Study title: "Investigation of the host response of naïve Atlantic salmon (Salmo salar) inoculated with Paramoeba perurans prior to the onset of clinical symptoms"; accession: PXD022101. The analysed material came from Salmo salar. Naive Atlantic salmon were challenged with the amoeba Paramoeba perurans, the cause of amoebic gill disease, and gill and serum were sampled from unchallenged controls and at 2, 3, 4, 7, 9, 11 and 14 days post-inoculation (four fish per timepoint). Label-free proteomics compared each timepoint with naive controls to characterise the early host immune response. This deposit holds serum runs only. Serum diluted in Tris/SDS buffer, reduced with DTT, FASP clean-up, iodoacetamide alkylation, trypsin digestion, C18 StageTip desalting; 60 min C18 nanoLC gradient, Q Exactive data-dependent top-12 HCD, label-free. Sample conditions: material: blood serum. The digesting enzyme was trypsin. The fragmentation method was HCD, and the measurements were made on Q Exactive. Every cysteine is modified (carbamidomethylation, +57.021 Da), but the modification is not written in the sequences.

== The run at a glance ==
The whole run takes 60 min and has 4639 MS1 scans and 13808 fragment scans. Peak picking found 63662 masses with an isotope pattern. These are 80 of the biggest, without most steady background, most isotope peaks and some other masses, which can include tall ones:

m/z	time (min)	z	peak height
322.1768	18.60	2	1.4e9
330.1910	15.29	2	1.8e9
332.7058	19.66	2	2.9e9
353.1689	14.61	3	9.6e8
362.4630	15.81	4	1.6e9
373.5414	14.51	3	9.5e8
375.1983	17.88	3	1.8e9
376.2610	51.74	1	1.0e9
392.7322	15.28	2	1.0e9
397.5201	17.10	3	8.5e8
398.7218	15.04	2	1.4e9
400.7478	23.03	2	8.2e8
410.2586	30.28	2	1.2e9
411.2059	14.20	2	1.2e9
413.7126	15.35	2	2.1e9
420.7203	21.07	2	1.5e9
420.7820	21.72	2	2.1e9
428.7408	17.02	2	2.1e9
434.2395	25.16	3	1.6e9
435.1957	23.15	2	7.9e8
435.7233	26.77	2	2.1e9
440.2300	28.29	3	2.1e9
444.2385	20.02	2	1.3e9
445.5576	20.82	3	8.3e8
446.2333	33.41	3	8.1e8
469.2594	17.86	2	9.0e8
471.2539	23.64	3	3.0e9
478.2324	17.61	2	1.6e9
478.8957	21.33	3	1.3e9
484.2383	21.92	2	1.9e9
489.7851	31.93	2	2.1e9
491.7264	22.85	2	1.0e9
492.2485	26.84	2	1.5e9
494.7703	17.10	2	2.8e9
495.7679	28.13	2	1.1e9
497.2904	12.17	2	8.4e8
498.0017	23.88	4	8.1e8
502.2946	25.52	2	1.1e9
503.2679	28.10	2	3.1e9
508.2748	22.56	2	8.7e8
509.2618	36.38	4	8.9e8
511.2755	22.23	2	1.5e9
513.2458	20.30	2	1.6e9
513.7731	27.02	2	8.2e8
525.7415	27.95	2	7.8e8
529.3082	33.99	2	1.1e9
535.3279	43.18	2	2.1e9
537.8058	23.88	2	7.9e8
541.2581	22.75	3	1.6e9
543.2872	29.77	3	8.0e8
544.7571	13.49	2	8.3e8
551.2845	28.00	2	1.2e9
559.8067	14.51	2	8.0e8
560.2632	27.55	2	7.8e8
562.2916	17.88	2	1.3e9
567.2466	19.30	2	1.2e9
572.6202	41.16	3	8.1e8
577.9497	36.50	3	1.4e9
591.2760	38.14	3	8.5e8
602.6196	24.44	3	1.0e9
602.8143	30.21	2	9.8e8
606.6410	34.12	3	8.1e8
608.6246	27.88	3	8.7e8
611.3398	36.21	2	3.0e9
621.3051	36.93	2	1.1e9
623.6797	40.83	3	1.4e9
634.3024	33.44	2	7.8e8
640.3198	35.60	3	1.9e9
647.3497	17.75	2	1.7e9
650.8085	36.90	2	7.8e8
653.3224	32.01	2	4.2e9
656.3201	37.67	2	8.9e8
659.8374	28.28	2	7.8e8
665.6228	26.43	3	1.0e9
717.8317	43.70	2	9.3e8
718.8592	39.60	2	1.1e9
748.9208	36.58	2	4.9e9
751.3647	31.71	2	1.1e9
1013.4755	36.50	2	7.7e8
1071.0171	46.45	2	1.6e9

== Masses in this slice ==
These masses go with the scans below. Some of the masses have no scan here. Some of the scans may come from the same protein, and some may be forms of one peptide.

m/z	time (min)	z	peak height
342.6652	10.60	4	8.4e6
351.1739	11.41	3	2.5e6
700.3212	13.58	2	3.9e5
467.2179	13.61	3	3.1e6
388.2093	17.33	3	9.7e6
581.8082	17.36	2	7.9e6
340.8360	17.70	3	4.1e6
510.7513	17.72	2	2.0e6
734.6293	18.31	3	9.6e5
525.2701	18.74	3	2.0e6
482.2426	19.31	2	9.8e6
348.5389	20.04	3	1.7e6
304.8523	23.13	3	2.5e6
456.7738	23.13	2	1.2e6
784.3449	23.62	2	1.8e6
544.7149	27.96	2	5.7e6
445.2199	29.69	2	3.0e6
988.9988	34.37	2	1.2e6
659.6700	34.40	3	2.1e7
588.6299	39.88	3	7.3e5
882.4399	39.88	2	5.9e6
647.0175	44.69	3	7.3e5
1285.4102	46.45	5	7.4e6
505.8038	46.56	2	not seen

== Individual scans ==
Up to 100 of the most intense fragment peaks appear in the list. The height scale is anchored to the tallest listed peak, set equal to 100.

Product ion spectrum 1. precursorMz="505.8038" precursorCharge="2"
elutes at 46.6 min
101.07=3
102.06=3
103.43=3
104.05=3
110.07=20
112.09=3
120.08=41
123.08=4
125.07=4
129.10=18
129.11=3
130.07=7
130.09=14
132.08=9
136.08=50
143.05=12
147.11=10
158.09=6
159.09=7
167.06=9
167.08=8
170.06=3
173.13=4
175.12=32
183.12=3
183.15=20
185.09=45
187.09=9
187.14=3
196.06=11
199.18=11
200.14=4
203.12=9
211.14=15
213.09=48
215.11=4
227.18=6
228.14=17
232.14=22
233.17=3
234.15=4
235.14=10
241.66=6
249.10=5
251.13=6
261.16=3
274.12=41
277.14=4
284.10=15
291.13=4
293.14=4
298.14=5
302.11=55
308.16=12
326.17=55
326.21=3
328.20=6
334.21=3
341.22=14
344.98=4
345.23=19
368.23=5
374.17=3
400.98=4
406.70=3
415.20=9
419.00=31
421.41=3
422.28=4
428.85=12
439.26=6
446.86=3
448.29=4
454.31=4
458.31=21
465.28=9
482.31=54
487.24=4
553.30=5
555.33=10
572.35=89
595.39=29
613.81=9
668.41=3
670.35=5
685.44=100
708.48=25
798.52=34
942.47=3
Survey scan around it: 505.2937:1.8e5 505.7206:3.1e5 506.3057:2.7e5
Interpretation: DPLLNLIGR
Est. probability: 0.99
From: Uncharacterized protein (LOC106570873, A0ABM3CXL7)
Marked peaks: 112.09 (imm R-NH3); 158.09 (y1-NH3); 175.12 (y1); 183.15 (int(PL-CO)); 185.09 (a2); 199.18 (int(LL-CO)); 200.14 (int(LN-CO)); 211.14 (int(PL)); 213.09 (b2); 215.11 (y2-NH3); 227.18 (int(LL)); 228.14 (int(LN)); 232.14 (y2); 308.16 (b3-H2O); 326.17 (b3); 328.20 (y3-NH3); 341.22 (int(LLN)); 345.23 (y3); 439.26 (b4); 448.29 (y8^2); 454.31 (int(LLNL)); 458.31 (y4); 553.30 (b5); 555.33 (y5-NH3); 572.35 (y5); 668.41 (y6-NH3); 685.44 (y6); 798.52 (y7)

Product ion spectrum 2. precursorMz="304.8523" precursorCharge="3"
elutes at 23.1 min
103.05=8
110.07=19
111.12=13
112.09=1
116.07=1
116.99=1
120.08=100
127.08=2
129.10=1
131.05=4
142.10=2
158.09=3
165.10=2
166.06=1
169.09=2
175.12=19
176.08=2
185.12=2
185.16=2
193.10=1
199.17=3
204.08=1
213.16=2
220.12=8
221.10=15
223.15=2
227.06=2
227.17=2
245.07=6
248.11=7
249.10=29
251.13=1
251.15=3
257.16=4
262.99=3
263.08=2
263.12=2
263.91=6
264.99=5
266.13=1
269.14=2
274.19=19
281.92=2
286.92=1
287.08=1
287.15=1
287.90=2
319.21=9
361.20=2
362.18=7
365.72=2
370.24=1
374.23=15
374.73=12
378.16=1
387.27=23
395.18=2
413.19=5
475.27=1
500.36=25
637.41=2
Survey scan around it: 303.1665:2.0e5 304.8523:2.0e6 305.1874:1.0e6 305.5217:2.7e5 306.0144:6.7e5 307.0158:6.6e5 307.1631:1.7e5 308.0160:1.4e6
Interpretation: FQHLLVR
Est. probability: 0.99
From: Uncharacterized protein (LOC106570873, A0ABM3CXL7)
Marked peaks: 110.07 (imm H); 112.09 (imm R-NH3); 120.08 (imm F); 158.09 (y1-NH3); 175.12 (y1); 185.16 (int(LV-CO)); 213.16 (int(LV)); 223.15 (int(HL-CO)); 227.17 (int(LL)); 251.15 (int(HL)); 257.16 (y2-NH3); 266.13 (int(QH)); 274.19 (y2); 319.21 (y5^2); 370.24 (y3-NH3); 374.73 (y6-NH3^2); 387.27 (y3); 395.18 (b3-H2O); 413.19 (b3); 500.36 (y4); 637.41 (y5)

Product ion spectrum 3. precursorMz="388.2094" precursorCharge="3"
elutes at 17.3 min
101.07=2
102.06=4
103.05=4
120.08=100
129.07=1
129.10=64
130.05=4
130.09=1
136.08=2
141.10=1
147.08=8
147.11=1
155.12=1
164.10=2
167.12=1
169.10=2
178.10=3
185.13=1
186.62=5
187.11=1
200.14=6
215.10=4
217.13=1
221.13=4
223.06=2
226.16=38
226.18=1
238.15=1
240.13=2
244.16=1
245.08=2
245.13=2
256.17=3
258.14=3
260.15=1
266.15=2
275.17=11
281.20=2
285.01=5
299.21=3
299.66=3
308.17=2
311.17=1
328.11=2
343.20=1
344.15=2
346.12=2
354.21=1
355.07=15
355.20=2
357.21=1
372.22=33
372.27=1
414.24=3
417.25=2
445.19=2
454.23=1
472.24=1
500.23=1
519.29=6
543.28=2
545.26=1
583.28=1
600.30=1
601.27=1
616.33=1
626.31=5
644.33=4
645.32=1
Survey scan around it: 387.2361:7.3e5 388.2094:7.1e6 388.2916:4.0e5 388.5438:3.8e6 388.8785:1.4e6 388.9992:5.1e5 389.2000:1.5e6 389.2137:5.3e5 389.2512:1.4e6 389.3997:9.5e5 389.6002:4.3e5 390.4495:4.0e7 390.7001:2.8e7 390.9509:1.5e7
Interpretation: AKVDETFPKQ
Est. probability: 0.99
From: Apolipoprotein C-I (APOC1, B5XE16)
Marked peaks: 101.07 (imm Q); 102.06 (imm E); 120.08 (imm F); 129.07 (y1-H2O); 130.05 (y1-NH3); 141.10 (b3-H2O^2); 147.08 (y1); 178.10 (y3-NH3^2); 186.62 (y3^2); 187.11 (int(VD-CO)); 200.14 (b2); 215.10 (int(VD)); 217.13 (int(FP-CO)); 226.16 (int(PK)); 245.08 (int(DE)); 245.13 (int(FP)); 258.14 (y2-NH3); 260.15 (y4^2); 275.17 (y2); 281.20 (b3-H2O); 299.21 (b3); 328.11 (int(DET-H2O)); 343.20 (int(KVD)); 344.15 (int(VDE)); 346.12 (int(DET)); 354.21 (y3-H2O); 355.20 (y3-NH3); 372.22 (y3); 414.24 (b4); 445.19 (int(VDET)); 472.24 (int(KVDE)); 519.29 (y4); 543.28 (b5); 616.33 (a6); 626.31 (b6-H2O); 644.33 (b6)

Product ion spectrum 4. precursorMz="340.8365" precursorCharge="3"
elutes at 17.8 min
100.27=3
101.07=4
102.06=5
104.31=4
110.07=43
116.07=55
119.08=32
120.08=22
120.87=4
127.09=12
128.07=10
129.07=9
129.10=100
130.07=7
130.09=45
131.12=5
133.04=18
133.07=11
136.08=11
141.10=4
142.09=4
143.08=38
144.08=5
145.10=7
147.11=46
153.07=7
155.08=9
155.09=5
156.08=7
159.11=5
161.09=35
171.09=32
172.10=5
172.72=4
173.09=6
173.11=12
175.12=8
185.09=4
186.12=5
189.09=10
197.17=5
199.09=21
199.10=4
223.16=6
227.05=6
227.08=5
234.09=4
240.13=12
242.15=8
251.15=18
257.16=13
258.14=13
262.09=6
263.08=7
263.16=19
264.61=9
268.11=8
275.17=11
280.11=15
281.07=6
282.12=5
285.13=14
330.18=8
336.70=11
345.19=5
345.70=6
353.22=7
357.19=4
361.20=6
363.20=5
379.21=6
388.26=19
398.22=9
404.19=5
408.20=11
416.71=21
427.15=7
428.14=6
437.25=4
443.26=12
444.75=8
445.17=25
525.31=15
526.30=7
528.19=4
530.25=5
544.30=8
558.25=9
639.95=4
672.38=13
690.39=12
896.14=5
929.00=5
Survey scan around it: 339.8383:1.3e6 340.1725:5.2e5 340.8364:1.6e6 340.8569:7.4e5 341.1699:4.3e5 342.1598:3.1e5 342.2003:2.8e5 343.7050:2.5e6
Interpretation: STCFHLQK
Est. probability: 0.99
From: Uncharacterized protein (LOC106570873, A0ABM3CXL7)
Marked peaks: 101.07 (imm Q); 110.07 (imm H); 120.08 (imm F); 129.10 (y1-H2O); 130.09 (y1-NH3); 133.04 (imm C(cam)); 147.11 (y1); 161.09 (a2); 189.09 (b2); 257.16 (y2-H2O); 258.14 (y2-NH3); 263.16 (y4^2); 275.17 (y2); 336.70 (y5^2); 379.21 (int(HLQ)); 388.26 (y3); 398.22 (int(FHL)); 408.20 (y6-NH3^2); 416.71 (y6^2); 445.17 (int(CFH)); 525.31 (y4); 558.25 (int(CFHL)); 672.38 (y5)

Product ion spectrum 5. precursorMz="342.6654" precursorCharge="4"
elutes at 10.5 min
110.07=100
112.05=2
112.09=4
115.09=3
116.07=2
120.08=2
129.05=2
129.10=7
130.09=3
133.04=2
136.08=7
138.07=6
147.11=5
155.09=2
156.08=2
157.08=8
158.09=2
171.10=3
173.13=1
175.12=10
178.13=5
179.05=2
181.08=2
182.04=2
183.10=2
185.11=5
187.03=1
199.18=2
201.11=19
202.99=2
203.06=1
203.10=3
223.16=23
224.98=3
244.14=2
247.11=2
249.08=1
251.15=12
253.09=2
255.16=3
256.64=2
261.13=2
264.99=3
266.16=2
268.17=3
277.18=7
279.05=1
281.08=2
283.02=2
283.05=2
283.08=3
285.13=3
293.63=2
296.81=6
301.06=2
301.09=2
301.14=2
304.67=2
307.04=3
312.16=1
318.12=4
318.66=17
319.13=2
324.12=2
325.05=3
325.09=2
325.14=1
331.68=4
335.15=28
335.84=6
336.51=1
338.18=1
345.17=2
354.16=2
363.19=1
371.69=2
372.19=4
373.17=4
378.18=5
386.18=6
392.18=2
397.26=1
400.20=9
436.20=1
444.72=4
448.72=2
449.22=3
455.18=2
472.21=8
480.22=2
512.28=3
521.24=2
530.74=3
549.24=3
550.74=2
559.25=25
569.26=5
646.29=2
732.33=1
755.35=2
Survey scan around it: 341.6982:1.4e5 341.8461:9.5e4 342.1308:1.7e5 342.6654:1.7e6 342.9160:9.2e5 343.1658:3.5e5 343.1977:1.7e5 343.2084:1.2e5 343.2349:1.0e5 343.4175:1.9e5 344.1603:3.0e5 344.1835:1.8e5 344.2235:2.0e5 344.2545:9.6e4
Interpretation: HIGGDRYPHCR
Est. probability: 0.99
From: Ribonuclease-like 3 (LOC106604501, A0A1S3RS25)
Marked peaks: 110.07 (imm H); 112.09 (imm R-NH3); 133.04 (imm C(cam)); 136.08 (imm Y); 158.09 (y1-NH3); 175.12 (y1); 183.10 (b4^2); 223.16 (a2); 251.15 (b2); 285.13 (y4^2); 296.81 (y6^3); 318.12 (y2-NH3); 318.66 (b6^2); 335.15 (y2); 345.17 (b9^3); 354.16 (y8^3); 373.17 (y9^3); 386.18 (int(GGDR)); 400.20 (b7^2); 436.20 (y6-NH3^2); 444.72 (y6^2); 448.72 (b8^2); 455.18 (y3-NH3); 472.21 (y3); 480.22 (b5); 530.74 (y8^2); 550.74 (y9-NH3^2); 559.25 (y9^2); 569.26 (y4); 732.33 (y5)

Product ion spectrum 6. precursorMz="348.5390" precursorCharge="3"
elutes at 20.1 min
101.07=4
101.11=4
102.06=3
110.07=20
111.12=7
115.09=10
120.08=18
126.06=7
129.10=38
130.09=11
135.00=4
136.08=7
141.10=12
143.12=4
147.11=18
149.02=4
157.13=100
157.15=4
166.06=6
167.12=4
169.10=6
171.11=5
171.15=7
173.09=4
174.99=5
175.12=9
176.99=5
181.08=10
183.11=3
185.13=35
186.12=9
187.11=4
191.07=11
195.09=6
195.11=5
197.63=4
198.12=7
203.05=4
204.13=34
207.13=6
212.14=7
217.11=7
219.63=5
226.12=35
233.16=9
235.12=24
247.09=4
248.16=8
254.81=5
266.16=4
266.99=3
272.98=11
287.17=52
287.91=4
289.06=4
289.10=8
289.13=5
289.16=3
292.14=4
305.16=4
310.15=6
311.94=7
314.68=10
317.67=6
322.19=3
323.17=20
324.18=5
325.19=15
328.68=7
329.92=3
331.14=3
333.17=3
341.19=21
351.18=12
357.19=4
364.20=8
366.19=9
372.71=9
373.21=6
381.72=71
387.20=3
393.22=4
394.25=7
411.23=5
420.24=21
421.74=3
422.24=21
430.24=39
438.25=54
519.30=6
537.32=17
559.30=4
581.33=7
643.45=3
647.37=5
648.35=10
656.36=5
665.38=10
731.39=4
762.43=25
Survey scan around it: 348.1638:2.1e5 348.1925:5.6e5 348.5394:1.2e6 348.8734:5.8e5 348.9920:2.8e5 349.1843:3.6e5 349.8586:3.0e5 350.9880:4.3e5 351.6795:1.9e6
Interpretation: LAPPQVPHGK
Est. probability: 0.99
From: Uncharacterized protein (LOC106570873, A0ABM3CXL7)
Marked peaks: 101.07 (imm Q); 101.11 (imm K); 110.07 (imm H); 129.10 (y1-H2O); 130.09 (y1-NH3); 141.10 (int(AP-CO)); 147.11 (y1); 157.13 (a2); 167.12 (b2-H2O); 169.10 (int(AP)); 185.13 (b2); 186.12 (y2-H2O); 187.11 (y2-NH3); 195.09 (int(HG)); 195.11 (int(PP)); 198.12 (int(PQ-CO)); 204.13 (y2); 207.13 (int(PH-CO)); 219.63 (y4^2); 226.12 (int(PQ)); 235.12 (int(PH)); 254.81 (y7^3); 287.17 (y8^3); 292.14 (int(PHG)); 323.17 (int(PPQ)); 325.19 (int(PQV)); 341.19 (y3); 373.21 (y7-NH3^2); 381.72 (y7^2); 420.24 (y4-H2O); 422.24 (int(PPQV)); 430.24 (y8^2); 438.25 (y4); 537.32 (y5); 559.30 (int(PQVPH)); 648.35 (y6-NH3); 656.36 (int(PPQVPH)); 665.38 (y6); 762.43 (y7)

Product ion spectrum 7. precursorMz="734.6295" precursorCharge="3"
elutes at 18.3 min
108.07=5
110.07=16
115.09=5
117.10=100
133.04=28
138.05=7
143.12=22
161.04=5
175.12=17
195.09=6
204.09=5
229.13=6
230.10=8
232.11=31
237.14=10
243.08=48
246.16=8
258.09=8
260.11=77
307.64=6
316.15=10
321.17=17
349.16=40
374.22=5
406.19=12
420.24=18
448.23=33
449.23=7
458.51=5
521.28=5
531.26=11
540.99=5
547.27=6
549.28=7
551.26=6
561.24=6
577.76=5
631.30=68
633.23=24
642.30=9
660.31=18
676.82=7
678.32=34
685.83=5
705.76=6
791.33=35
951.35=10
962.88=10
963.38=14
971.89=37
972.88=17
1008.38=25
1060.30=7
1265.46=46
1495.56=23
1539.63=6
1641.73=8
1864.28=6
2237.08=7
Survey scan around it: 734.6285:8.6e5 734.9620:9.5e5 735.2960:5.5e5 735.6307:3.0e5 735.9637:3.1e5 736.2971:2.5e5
Interpretation: VCPGGHVTEPCGCCPQCAR
Est. probability: 0.99
From: Cysteine-rich motor neuron 1 protein (LOC106613828, A0A1S3T5U8)
Marked peaks: 110.07 (imm H); 133.04 (imm C(cam)); 175.12 (y1); 195.09 (y3-NH3^2); 229.13 (y2-NH3); 230.10 (int(CP-CO)); 232.11 (a2); 237.14 (int(HV)); 246.16 (y2); 258.09 (int(CP)); 260.11 (b2); 307.64 (y5-NH3^2); 316.15 (y5^2); 349.16 (int(PGGH)); 406.19 (y3); 448.23 (int(PGGHV)); 549.28 (int(PGGHVT)); 631.30 (y5); 633.23 (y10^2); 791.33 (y6); 951.35 (y7); 962.88 (y17-H2O^2); 963.38 (y17-NH3^2); 971.89 (y17^2); 1008.38 (y8); 1265.46 (y10); 1495.56 (y12)

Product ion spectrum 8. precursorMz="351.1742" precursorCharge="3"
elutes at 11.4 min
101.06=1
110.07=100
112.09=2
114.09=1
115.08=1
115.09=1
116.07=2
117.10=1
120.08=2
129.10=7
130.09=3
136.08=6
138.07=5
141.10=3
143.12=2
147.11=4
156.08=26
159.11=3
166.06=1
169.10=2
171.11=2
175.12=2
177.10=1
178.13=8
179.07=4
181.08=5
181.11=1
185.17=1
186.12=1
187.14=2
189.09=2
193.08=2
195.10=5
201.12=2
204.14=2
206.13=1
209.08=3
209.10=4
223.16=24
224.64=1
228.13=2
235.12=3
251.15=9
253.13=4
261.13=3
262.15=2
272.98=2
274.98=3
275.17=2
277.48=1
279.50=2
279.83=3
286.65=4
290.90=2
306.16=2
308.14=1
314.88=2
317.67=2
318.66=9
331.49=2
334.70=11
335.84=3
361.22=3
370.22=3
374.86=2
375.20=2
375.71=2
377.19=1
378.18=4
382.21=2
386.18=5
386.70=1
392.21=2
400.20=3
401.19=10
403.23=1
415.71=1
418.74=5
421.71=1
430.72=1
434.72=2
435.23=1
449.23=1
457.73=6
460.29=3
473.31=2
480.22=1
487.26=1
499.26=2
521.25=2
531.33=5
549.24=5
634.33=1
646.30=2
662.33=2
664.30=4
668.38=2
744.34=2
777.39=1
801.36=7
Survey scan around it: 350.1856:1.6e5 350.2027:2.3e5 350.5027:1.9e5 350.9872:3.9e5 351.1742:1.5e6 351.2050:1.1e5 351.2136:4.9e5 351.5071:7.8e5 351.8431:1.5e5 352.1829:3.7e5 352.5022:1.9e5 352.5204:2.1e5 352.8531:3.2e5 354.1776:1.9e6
Compared with scan 5, the neutral mass is about 316.13 Da lighter. Recurring here: that scan's b2, b5, b6^2 and b7^2. Shifted by that mass, divided by the ion's charge: that scan's y3 to 156.08 (y1 here), y4 to 253.13 (y2 here), y6^2 to 286.65 (y4^2 here), y9^2 to 401.19 (y7^2 here).
Interpretation: HIGGDRYPH
Est. probability: 0.99
From: Ribonuclease-like 3 (LOC106604501, A0A1S3RS25)
Marked peaks: 110.07 (imm H); 112.09 (imm R-NH3); 136.08 (imm Y); 138.07 (y1-H2O); 143.12 (int(IG-CO)); 156.08 (y1); 171.11 (int(IG)); 223.16 (a2); 228.13 (int(IGG)); 235.12 (y2-H2O); 251.15 (b2); 253.13 (y2); 286.65 (y4^2); 318.66 (b6^2); 400.20 (b7^2); 401.19 (y7^2); 457.73 (y8^2); 480.22 (b5); 744.34 (y6); 801.36 (y7)

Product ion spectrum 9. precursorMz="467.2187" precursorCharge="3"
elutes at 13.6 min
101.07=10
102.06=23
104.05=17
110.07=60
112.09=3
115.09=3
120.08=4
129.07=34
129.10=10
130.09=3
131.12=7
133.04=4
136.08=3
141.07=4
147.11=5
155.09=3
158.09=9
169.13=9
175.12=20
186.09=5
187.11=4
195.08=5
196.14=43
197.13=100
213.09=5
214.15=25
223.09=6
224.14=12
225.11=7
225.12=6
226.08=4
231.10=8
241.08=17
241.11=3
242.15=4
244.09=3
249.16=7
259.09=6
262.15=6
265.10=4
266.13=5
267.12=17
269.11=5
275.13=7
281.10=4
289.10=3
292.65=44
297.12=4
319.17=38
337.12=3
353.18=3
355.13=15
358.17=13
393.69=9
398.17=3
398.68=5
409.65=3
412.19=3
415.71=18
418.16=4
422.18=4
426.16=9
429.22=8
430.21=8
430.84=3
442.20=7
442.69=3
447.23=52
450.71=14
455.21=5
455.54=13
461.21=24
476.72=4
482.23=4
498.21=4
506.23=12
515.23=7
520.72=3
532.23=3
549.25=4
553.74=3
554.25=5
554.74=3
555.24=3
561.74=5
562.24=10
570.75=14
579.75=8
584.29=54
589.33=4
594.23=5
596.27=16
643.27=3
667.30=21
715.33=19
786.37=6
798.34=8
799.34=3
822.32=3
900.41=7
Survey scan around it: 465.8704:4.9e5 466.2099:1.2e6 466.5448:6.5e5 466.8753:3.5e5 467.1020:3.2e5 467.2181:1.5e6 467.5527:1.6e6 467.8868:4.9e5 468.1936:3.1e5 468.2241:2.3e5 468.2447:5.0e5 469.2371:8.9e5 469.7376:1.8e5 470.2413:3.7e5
Interpretation: QIEENAMHQGSR
Est. probability: 0.99
From: Uncharacterized protein (LOC106570873, A0ABM3CXL7)
Marked peaks: 101.07 (a1); 102.06 (imm E); 104.05 (imm M); 110.07 (imm H); 112.09 (imm R-NH3); 158.09 (y1-NH3); 175.12 (y1); 186.09 (int(NA)); 214.15 (a2); 224.14 (b2-H2O); 225.12 (b2-NH3); 226.08 (int(EN-H2O)); 231.10 (int(EE-CO)); 241.08 (int(EE-H2O)); 242.15 (b2); 244.09 (int(EN)); 259.09 (int(EE)); 262.15 (y2); 266.13 (int(HQ)); 269.11 (int(MH)); 292.65 (y5^2); 319.17 (y3); 353.18 (b3-H2O); 358.17 (y6^2); 393.69 (y7^2); 429.22 (y4-H2O); 430.21 (y4-NH3); 442.20 (y8-NH3^2); 447.23 (y4); 450.71 (y8^2); 461.21 (precursor-H2O^3); 482.23 (b4-H2O); 506.23 (y9-H2O^2); 515.23 (y9^2); 570.75 (y10-H2O^2); 579.75 (y10^2); 584.29 (y5); 596.27 (b5-H2O); 667.30 (b6-H2O); 715.33 (y6); 786.37 (y7); 798.34 (b7-H2O); 799.34 (b7-NH3); 900.41 (y8)

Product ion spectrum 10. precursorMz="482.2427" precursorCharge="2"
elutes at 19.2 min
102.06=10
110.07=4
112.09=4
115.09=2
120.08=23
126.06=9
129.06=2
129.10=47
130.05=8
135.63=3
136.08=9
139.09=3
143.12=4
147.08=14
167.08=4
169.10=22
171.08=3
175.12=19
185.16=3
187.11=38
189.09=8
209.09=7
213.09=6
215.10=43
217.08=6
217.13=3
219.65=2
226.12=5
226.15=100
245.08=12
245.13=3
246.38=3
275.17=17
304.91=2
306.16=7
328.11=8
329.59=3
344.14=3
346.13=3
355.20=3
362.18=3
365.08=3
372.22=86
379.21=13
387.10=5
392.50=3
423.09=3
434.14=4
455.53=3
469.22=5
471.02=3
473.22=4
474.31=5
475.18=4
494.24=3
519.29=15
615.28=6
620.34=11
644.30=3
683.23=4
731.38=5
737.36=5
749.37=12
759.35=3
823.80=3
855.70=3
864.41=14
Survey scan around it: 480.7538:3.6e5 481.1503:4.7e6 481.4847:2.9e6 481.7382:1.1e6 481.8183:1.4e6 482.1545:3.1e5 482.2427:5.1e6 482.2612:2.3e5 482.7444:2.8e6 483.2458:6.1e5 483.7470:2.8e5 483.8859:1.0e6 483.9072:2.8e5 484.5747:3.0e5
Compared with scan 3, the neutral mass is about 199.14 Da lighter. Recurring here: that scan's y1, y2, y3 and y4. Shifted by that mass: scan 3's b4 to 215.10 (b2 here), b5 to 344.14 (b3 here).
Interpretation: VDETFPKQ
Est. probability: 0.99
From: Apolipoprotein C-I (APOC1, B5XE16)
Marked peaks: 102.06 (imm E); 120.08 (imm F); 130.05 (y1-NH3); 147.08 (y1); 187.11 (a2); 215.10 (b2); 217.08 (int(DE-CO)); 217.13 (int(FP-CO)); 226.15 (int(PK)); 245.08 (int(DE)); 245.13 (int(FP)); 275.17 (y2); 344.14 (b3); 355.20 (y3-NH3); 372.22 (y3); 519.29 (y4); 620.34 (y5); 864.41 (y7)

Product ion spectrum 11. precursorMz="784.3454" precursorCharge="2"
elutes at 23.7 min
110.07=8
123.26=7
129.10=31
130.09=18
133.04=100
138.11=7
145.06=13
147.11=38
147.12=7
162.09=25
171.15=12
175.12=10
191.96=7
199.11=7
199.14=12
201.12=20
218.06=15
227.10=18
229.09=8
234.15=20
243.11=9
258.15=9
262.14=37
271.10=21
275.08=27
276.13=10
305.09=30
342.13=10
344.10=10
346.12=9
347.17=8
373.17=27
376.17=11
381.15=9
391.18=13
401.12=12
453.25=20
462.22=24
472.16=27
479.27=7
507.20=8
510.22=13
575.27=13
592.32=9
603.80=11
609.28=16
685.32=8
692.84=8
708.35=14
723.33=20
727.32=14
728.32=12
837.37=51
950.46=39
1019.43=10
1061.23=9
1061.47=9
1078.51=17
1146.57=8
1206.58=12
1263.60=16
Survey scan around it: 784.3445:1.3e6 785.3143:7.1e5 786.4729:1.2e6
Interpretation: SGCGGAQINNFAEDK
Est. probability: 0.99
From: Uncharacterized protein (LOC106570873, A0ABM3CXL7)
Marked peaks: 129.10 (y1-H2O); 130.09 (y1-NH3); 133.04 (imm C(cam)); 145.06 (b2); 147.11 (y1); 218.06 (int(GC)); 229.09 (int(NN)); 262.14 (y2); 275.08 (int(GCG)); 305.09 (b3); 344.10 (b4-H2O); 346.12 (int(CGGA)); 373.17 (y3-H2O); 376.17 (int(NNF)); 391.18 (y3); 401.12 (b5-H2O); 462.22 (y4); 472.16 (b6-H2O); 603.80 (y11^2); 609.28 (y5); 723.33 (y6); 837.37 (y7); 950.46 (y8); 1078.51 (y9); 1206.58 (y11); 1263.60 (y12)

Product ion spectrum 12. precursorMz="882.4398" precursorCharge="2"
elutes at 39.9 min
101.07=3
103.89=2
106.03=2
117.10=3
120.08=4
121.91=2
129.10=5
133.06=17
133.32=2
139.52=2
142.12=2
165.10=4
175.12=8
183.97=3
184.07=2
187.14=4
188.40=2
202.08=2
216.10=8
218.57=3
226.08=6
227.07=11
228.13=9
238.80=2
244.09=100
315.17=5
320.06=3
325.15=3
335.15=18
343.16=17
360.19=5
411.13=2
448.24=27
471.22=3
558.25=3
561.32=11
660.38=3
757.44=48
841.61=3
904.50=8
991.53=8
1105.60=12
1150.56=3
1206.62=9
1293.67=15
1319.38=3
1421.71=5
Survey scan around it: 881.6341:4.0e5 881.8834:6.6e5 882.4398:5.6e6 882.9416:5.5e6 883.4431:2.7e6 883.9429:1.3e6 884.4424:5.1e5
Interpretation: DQVQSTNSFPVIICR
Est. probability: 0.99
From: Ribonuclease-like 3 (LOC106604501, A0A1S3RS25)
Marked peaks: 101.07 (imm Q); 120.08 (imm F); 175.12 (y1); 184.07 (int(NS-H2O)); 202.08 (int(NS)); 216.10 (a2); 226.08 (b2-H2O); 227.07 (b2-NH3); 228.13 (int(QV)); 244.09 (b2); 315.17 (a3); 325.15 (b3-H2O); 335.15 (y2); 343.16 (b3); 448.24 (y3); 471.22 (b4); 558.25 (b5); 561.32 (y4); 660.38 (y5); 757.44 (y6); 904.50 (y7); 991.53 (y8); 1105.60 (y9); 1206.62 (y10); 1293.67 (y11); 1421.71 (y12)

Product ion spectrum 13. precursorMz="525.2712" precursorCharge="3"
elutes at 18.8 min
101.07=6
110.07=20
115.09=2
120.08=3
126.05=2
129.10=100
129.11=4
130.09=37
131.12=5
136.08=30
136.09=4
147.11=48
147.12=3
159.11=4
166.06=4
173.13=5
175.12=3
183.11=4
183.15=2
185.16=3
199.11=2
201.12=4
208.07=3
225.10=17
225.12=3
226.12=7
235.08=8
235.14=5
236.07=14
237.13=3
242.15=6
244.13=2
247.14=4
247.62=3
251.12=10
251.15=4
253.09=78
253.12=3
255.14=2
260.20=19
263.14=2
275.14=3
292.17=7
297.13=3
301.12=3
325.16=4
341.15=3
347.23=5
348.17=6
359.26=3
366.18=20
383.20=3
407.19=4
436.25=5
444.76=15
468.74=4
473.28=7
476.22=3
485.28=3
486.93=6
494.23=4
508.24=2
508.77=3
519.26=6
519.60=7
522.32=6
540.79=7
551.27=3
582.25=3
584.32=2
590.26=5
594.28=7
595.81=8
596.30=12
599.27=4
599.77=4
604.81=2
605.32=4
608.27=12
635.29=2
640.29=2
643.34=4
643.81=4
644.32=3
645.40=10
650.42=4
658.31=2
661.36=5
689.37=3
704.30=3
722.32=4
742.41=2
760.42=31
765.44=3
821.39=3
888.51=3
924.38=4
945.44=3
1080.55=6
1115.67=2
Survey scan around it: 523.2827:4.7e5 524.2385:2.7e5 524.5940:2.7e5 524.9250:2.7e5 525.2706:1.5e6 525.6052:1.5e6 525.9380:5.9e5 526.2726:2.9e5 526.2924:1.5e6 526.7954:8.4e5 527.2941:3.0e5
Interpretation: DHLQGGGGSDKYVIK
Est. probability: 0.99
From: Uncharacterized protein (LOC106570873, A0ABM3CXL7)
Marked peaks: 101.07 (imm Q); 110.07 (imm H); 129.10 (y1-H2O); 130.09 (y1-NH3); 136.08 (imm Y); 147.11 (y1); 225.10 (a2); 235.08 (b2-H2O); 235.14 (int(YV-CO)); 242.15 (int(LQ)); 244.13 (int(DK)); 247.62 (b4^2); 251.15 (int(HL)); 253.09 (b2); 260.20 (y2); 263.14 (int(YV)); 292.17 (int(KY)); 348.17 (b3-H2O); 359.26 (y3); 366.18 (b3); 476.22 (b4-H2O); 486.93 (y14^3); 494.23 (b4); 519.26 (precursor-H2O^3); 519.60 (precursor-NH3^3); 522.32 (y4); 540.79 (y11^2); 590.26 (b6-H2O); 595.81 (y12-H2O^2); 596.30 (y12-NH3^2); 599.27 (b12-H2O^2); 599.77 (b12-NH3^2); 604.81 (y12^2); 608.27 (b6); 650.42 (y5); 661.36 (y13^2); 704.30 (b8-H2O); 722.32 (b8); 765.44 (y6); 924.38 (b10); 1080.55 (y11)

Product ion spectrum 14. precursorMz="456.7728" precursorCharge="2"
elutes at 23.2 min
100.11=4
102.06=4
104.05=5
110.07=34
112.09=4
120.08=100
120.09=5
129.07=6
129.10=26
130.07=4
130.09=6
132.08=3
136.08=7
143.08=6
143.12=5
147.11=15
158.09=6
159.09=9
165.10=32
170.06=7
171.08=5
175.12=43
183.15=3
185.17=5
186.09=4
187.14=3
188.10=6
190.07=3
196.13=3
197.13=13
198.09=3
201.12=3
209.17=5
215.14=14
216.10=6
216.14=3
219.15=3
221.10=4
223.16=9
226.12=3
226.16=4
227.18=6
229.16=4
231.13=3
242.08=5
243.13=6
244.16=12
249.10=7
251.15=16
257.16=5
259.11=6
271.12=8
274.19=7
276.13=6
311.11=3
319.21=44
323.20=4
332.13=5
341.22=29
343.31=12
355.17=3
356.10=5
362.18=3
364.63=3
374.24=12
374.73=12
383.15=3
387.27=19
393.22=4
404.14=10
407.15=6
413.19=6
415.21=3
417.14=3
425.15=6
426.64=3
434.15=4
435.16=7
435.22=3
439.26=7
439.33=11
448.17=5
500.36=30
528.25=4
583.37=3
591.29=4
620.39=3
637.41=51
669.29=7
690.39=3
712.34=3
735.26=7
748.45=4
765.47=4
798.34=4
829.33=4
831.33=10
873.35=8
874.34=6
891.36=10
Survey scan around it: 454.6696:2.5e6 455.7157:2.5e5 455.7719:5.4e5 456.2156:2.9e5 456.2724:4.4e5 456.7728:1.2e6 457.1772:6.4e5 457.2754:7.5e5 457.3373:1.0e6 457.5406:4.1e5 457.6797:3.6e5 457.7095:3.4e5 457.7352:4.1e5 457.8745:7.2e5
The same neutral mass as scan 2, in a different charge state and at about the same time. Recurring here: scan 2's b3, y1, y2, y3, y4, y5 and y5^2.
Interpretation: FQHLLVR
Est. probability: 0.99
From: Uncharacterized protein (LOC106570873, A0ABM3CXL7)
Marked peaks: 110.07 (imm H); 112.09 (imm R-NH3); 120.08 (imm F); 158.09 (y1-NH3); 175.12 (y1); 223.16 (int(HL-CO)); 227.18 (int(LL)); 251.15 (int(HL)); 257.16 (y2-NH3); 259.11 (b2-NH3); 274.19 (y2); 276.13 (b2); 319.21 (y5^2); 374.73 (y6-NH3^2); 387.27 (y3); 413.19 (b3); 500.36 (y4); 620.39 (y5-NH3); 637.41 (y5); 748.45 (y6-NH3); 765.47 (y6)

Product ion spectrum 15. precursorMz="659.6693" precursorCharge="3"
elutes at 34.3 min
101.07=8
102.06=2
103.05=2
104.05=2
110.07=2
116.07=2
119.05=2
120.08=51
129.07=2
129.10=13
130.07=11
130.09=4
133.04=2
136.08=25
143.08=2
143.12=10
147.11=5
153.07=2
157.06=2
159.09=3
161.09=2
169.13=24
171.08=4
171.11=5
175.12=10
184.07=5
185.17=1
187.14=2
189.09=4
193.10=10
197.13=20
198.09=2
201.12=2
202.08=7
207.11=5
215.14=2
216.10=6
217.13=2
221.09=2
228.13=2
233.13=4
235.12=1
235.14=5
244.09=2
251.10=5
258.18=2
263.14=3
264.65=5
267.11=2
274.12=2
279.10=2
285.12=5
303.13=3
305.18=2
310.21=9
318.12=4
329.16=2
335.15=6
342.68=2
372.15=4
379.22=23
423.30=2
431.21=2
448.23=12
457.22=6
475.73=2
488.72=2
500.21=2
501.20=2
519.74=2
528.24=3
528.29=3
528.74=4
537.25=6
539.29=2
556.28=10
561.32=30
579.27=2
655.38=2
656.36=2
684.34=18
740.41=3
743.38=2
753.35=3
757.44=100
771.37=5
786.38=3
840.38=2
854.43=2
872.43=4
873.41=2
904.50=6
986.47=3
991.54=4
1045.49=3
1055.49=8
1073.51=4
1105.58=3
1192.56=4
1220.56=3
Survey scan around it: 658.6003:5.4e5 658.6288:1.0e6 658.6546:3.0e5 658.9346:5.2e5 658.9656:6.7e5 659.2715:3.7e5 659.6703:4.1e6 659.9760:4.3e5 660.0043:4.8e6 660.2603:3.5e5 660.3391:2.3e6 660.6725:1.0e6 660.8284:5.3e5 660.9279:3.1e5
Compared with scan 12, the neutral mass is about 213.12 Da heavier. Recurring here: that scan's y1, y2, y3, y4, y6, y7, y8 and y9. Moved by the same mass: scan 12's b2 to 457.22 (b4 here), b3 to 556.28 (b5 here), b4 to 684.34 (b6 here), b5 to 771.37 (b7 here).
Interpretation: GRDQVQSTNSFPVIICR
Est. probability: 0.99
From: Ribonuclease-like 3 (LOC106604501, A0A1S3RS25)
Marked peaks: 101.07 (imm Q); 120.08 (imm F); 133.04 (imm C(cam)); 161.09 (int(ST-CO)); 169.13 (int(PV-CO)); 171.08 (int(ST-H2O)); 175.12 (y1); 184.07 (int(NS-H2O)); 189.09 (int(ST)); 197.13 (int(PV)); 198.09 (int(QS-H2O)); 202.08 (int(NS)); 216.10 (int(QS)); 228.13 (int(QV)); 244.09 (int(DQ)); 274.12 (int(IC)); 285.12 (int(STN-H2O)); 303.13 (int(STN)); 310.21 (int(PVI)); 318.12 (y2-NH3); 329.16 (b3); 335.15 (y2); 342.68 (b6^2); 379.22 (y6^2); 423.30 (int(PVII)); 431.21 (y3-NH3); 448.23 (y3); 457.22 (b4); 528.24 (b10-H2O^2); 528.29 (a5); 528.74 (b10-NH3^2); 537.25 (b10^2); 556.28 (b5); 561.32 (y4); 684.34 (b6); 740.41 (y6-NH3); 743.38 (a7); 757.44 (y6); 771.37 (b7); 872.43 (b8); 904.50 (y7); 986.47 (b9); 991.54 (y8); 1045.49 (a10); 1055.49 (b10-H2O); 1073.51 (b10); 1105.58 (y9); 1192.56 (a11); 1220.56 (b11)

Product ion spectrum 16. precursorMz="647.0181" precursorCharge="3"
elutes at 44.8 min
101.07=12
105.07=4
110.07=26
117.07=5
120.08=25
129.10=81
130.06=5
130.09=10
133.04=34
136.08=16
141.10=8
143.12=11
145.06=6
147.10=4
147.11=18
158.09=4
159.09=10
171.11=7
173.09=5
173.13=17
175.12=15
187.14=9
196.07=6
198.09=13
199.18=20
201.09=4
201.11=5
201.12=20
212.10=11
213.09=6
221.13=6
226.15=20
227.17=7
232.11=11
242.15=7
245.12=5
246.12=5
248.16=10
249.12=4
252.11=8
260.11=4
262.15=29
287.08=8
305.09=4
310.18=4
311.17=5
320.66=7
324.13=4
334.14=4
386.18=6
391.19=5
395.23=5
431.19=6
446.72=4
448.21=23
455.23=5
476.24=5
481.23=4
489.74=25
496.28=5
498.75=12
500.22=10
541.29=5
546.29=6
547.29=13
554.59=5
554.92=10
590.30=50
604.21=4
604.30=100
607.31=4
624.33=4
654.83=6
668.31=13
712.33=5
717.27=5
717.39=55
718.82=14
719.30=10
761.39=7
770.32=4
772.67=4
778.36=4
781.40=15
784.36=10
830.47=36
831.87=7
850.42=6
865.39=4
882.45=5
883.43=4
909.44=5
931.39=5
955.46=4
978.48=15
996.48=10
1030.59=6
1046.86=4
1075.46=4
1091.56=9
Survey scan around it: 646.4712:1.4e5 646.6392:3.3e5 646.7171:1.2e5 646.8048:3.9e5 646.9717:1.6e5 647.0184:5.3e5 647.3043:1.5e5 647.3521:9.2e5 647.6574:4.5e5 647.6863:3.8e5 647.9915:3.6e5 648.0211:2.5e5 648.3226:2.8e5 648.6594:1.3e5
Interpretation: TFHNPAIQSIILGVGESR
Est. probability: 0.99
From: Uncharacterized protein (LOC106570873, A0ABM3CXL7)
Marked peaks: 101.07 (imm Q); 110.07 (imm H); 120.08 (imm F); 143.12 (int(LG-CO)); 158.09 (y1-NH3); 171.11 (int(LG)); 173.13 (int(SI-CO)); 175.12 (y1); 199.18 (int(II-CO)); 201.12 (int(SI)); 212.10 (int(NP)); 221.13 (a2); 227.17 (int(II)); 242.15 (int(IQ)); 245.12 (y2-NH3); 249.12 (b2); 252.11 (int(HN)); 262.15 (y2); 386.18 (b3); 391.19 (y3); 431.19 (y4-NH3); 446.72 (b8-NH3^2); 448.21 (y4); 455.23 (b8^2); 489.74 (b9-H2O^2); 498.75 (b9^2); 500.22 (b4); 546.29 (b10-H2O^2); 547.29 (y5); 604.30 (y6); 668.31 (b6); 717.39 (y7); 781.40 (b7); 830.47 (y8); 978.48 (b9-H2O); 996.48 (b9); 1030.59 (y10); 1091.56 (b10-H2O)

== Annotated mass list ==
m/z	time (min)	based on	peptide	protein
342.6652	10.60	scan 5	HIGGDRYPHCR	Ribonuclease-like 3 (A0A1S3RS25)
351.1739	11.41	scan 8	HIGGDRYPH	Ribonuclease-like 3 (A0A1S3RS25)
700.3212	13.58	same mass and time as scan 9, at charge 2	QIEENAMHQGSR	Uncharacterized protein (A0ABM3CXL7)
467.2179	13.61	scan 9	QIEENAMHQGSR	Uncharacterized protein (A0ABM3CXL7)
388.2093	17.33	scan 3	AKVDETFPKQ	APOC1
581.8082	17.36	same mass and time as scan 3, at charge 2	AKVDETFPKQ	APOC1
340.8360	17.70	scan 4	STCFHLQK	Uncharacterized protein (A0ABM3CXL7)
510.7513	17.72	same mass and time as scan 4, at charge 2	STCFHLQK	Uncharacterized protein (A0ABM3CXL7)
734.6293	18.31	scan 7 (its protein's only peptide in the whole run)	VCPGGHVTEPCGCCPQCAR	Cysteine-rich motor neuron 1 protein (A0A1S3T5U8) (rests on one peptide)
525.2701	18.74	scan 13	DHLQGGGGSDKYVIK	Uncharacterized protein (A0ABM3CXL7)
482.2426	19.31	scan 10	VDETFPKQ	APOC1
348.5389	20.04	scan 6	LAPPQVPHGK	Uncharacterized protein (A0ABM3CXL7)
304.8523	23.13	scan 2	FQHLLVR	Uncharacterized protein (A0ABM3CXL7)
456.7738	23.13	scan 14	FQHLLVR	Uncharacterized protein (A0ABM3CXL7)
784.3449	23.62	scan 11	SGCGGAQINNFAEDK	Uncharacterized protein (A0ABM3CXL7)
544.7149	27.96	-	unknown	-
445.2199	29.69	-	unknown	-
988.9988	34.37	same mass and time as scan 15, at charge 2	GRDQVQSTNSFPVIICR	Ribonuclease-like 3 (A0A1S3RS25)
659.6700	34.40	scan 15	GRDQVQSTNSFPVIICR	Ribonuclease-like 3 (A0A1S3RS25)
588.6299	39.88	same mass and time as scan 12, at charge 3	DQVQSTNSFPVIICR	Ribonuclease-like 3 (A0A1S3RS25)
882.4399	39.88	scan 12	DQVQSTNSFPVIICR	Ribonuclease-like 3 (A0A1S3RS25)
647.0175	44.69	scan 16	TFHNPAIQSIILGVGESR	Uncharacterized protein (A0ABM3CXL7)
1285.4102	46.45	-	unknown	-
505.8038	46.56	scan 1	DPLLNLIGR	Uncharacterized protein (A0ABM3CXL7)

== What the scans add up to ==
- Scans 1, 2, 4, 6, 9, 11, 13, 14 and 16: 8 peptides of Uncharacterized protein (LOC106570873, A0ABM3CXL7). These scans cover residues 373-384, 696-713, 1034-1041, 1129-1158, 1368-1374, 1645-1653 and 2054-2063 of its 2626 residues.
- Scans 3 and 10: 2 peptides of Apolipoprotein C-I (APOC1, B5XE16). These scans cover residues 78-87 of its 88 residues.
- Scans 5, 8, 12 and 15: 4 peptides of Ribonuclease-like 3 (LOC106604501, A0A1S3RS25). These scans cover residues 90-117 of its 147 residues.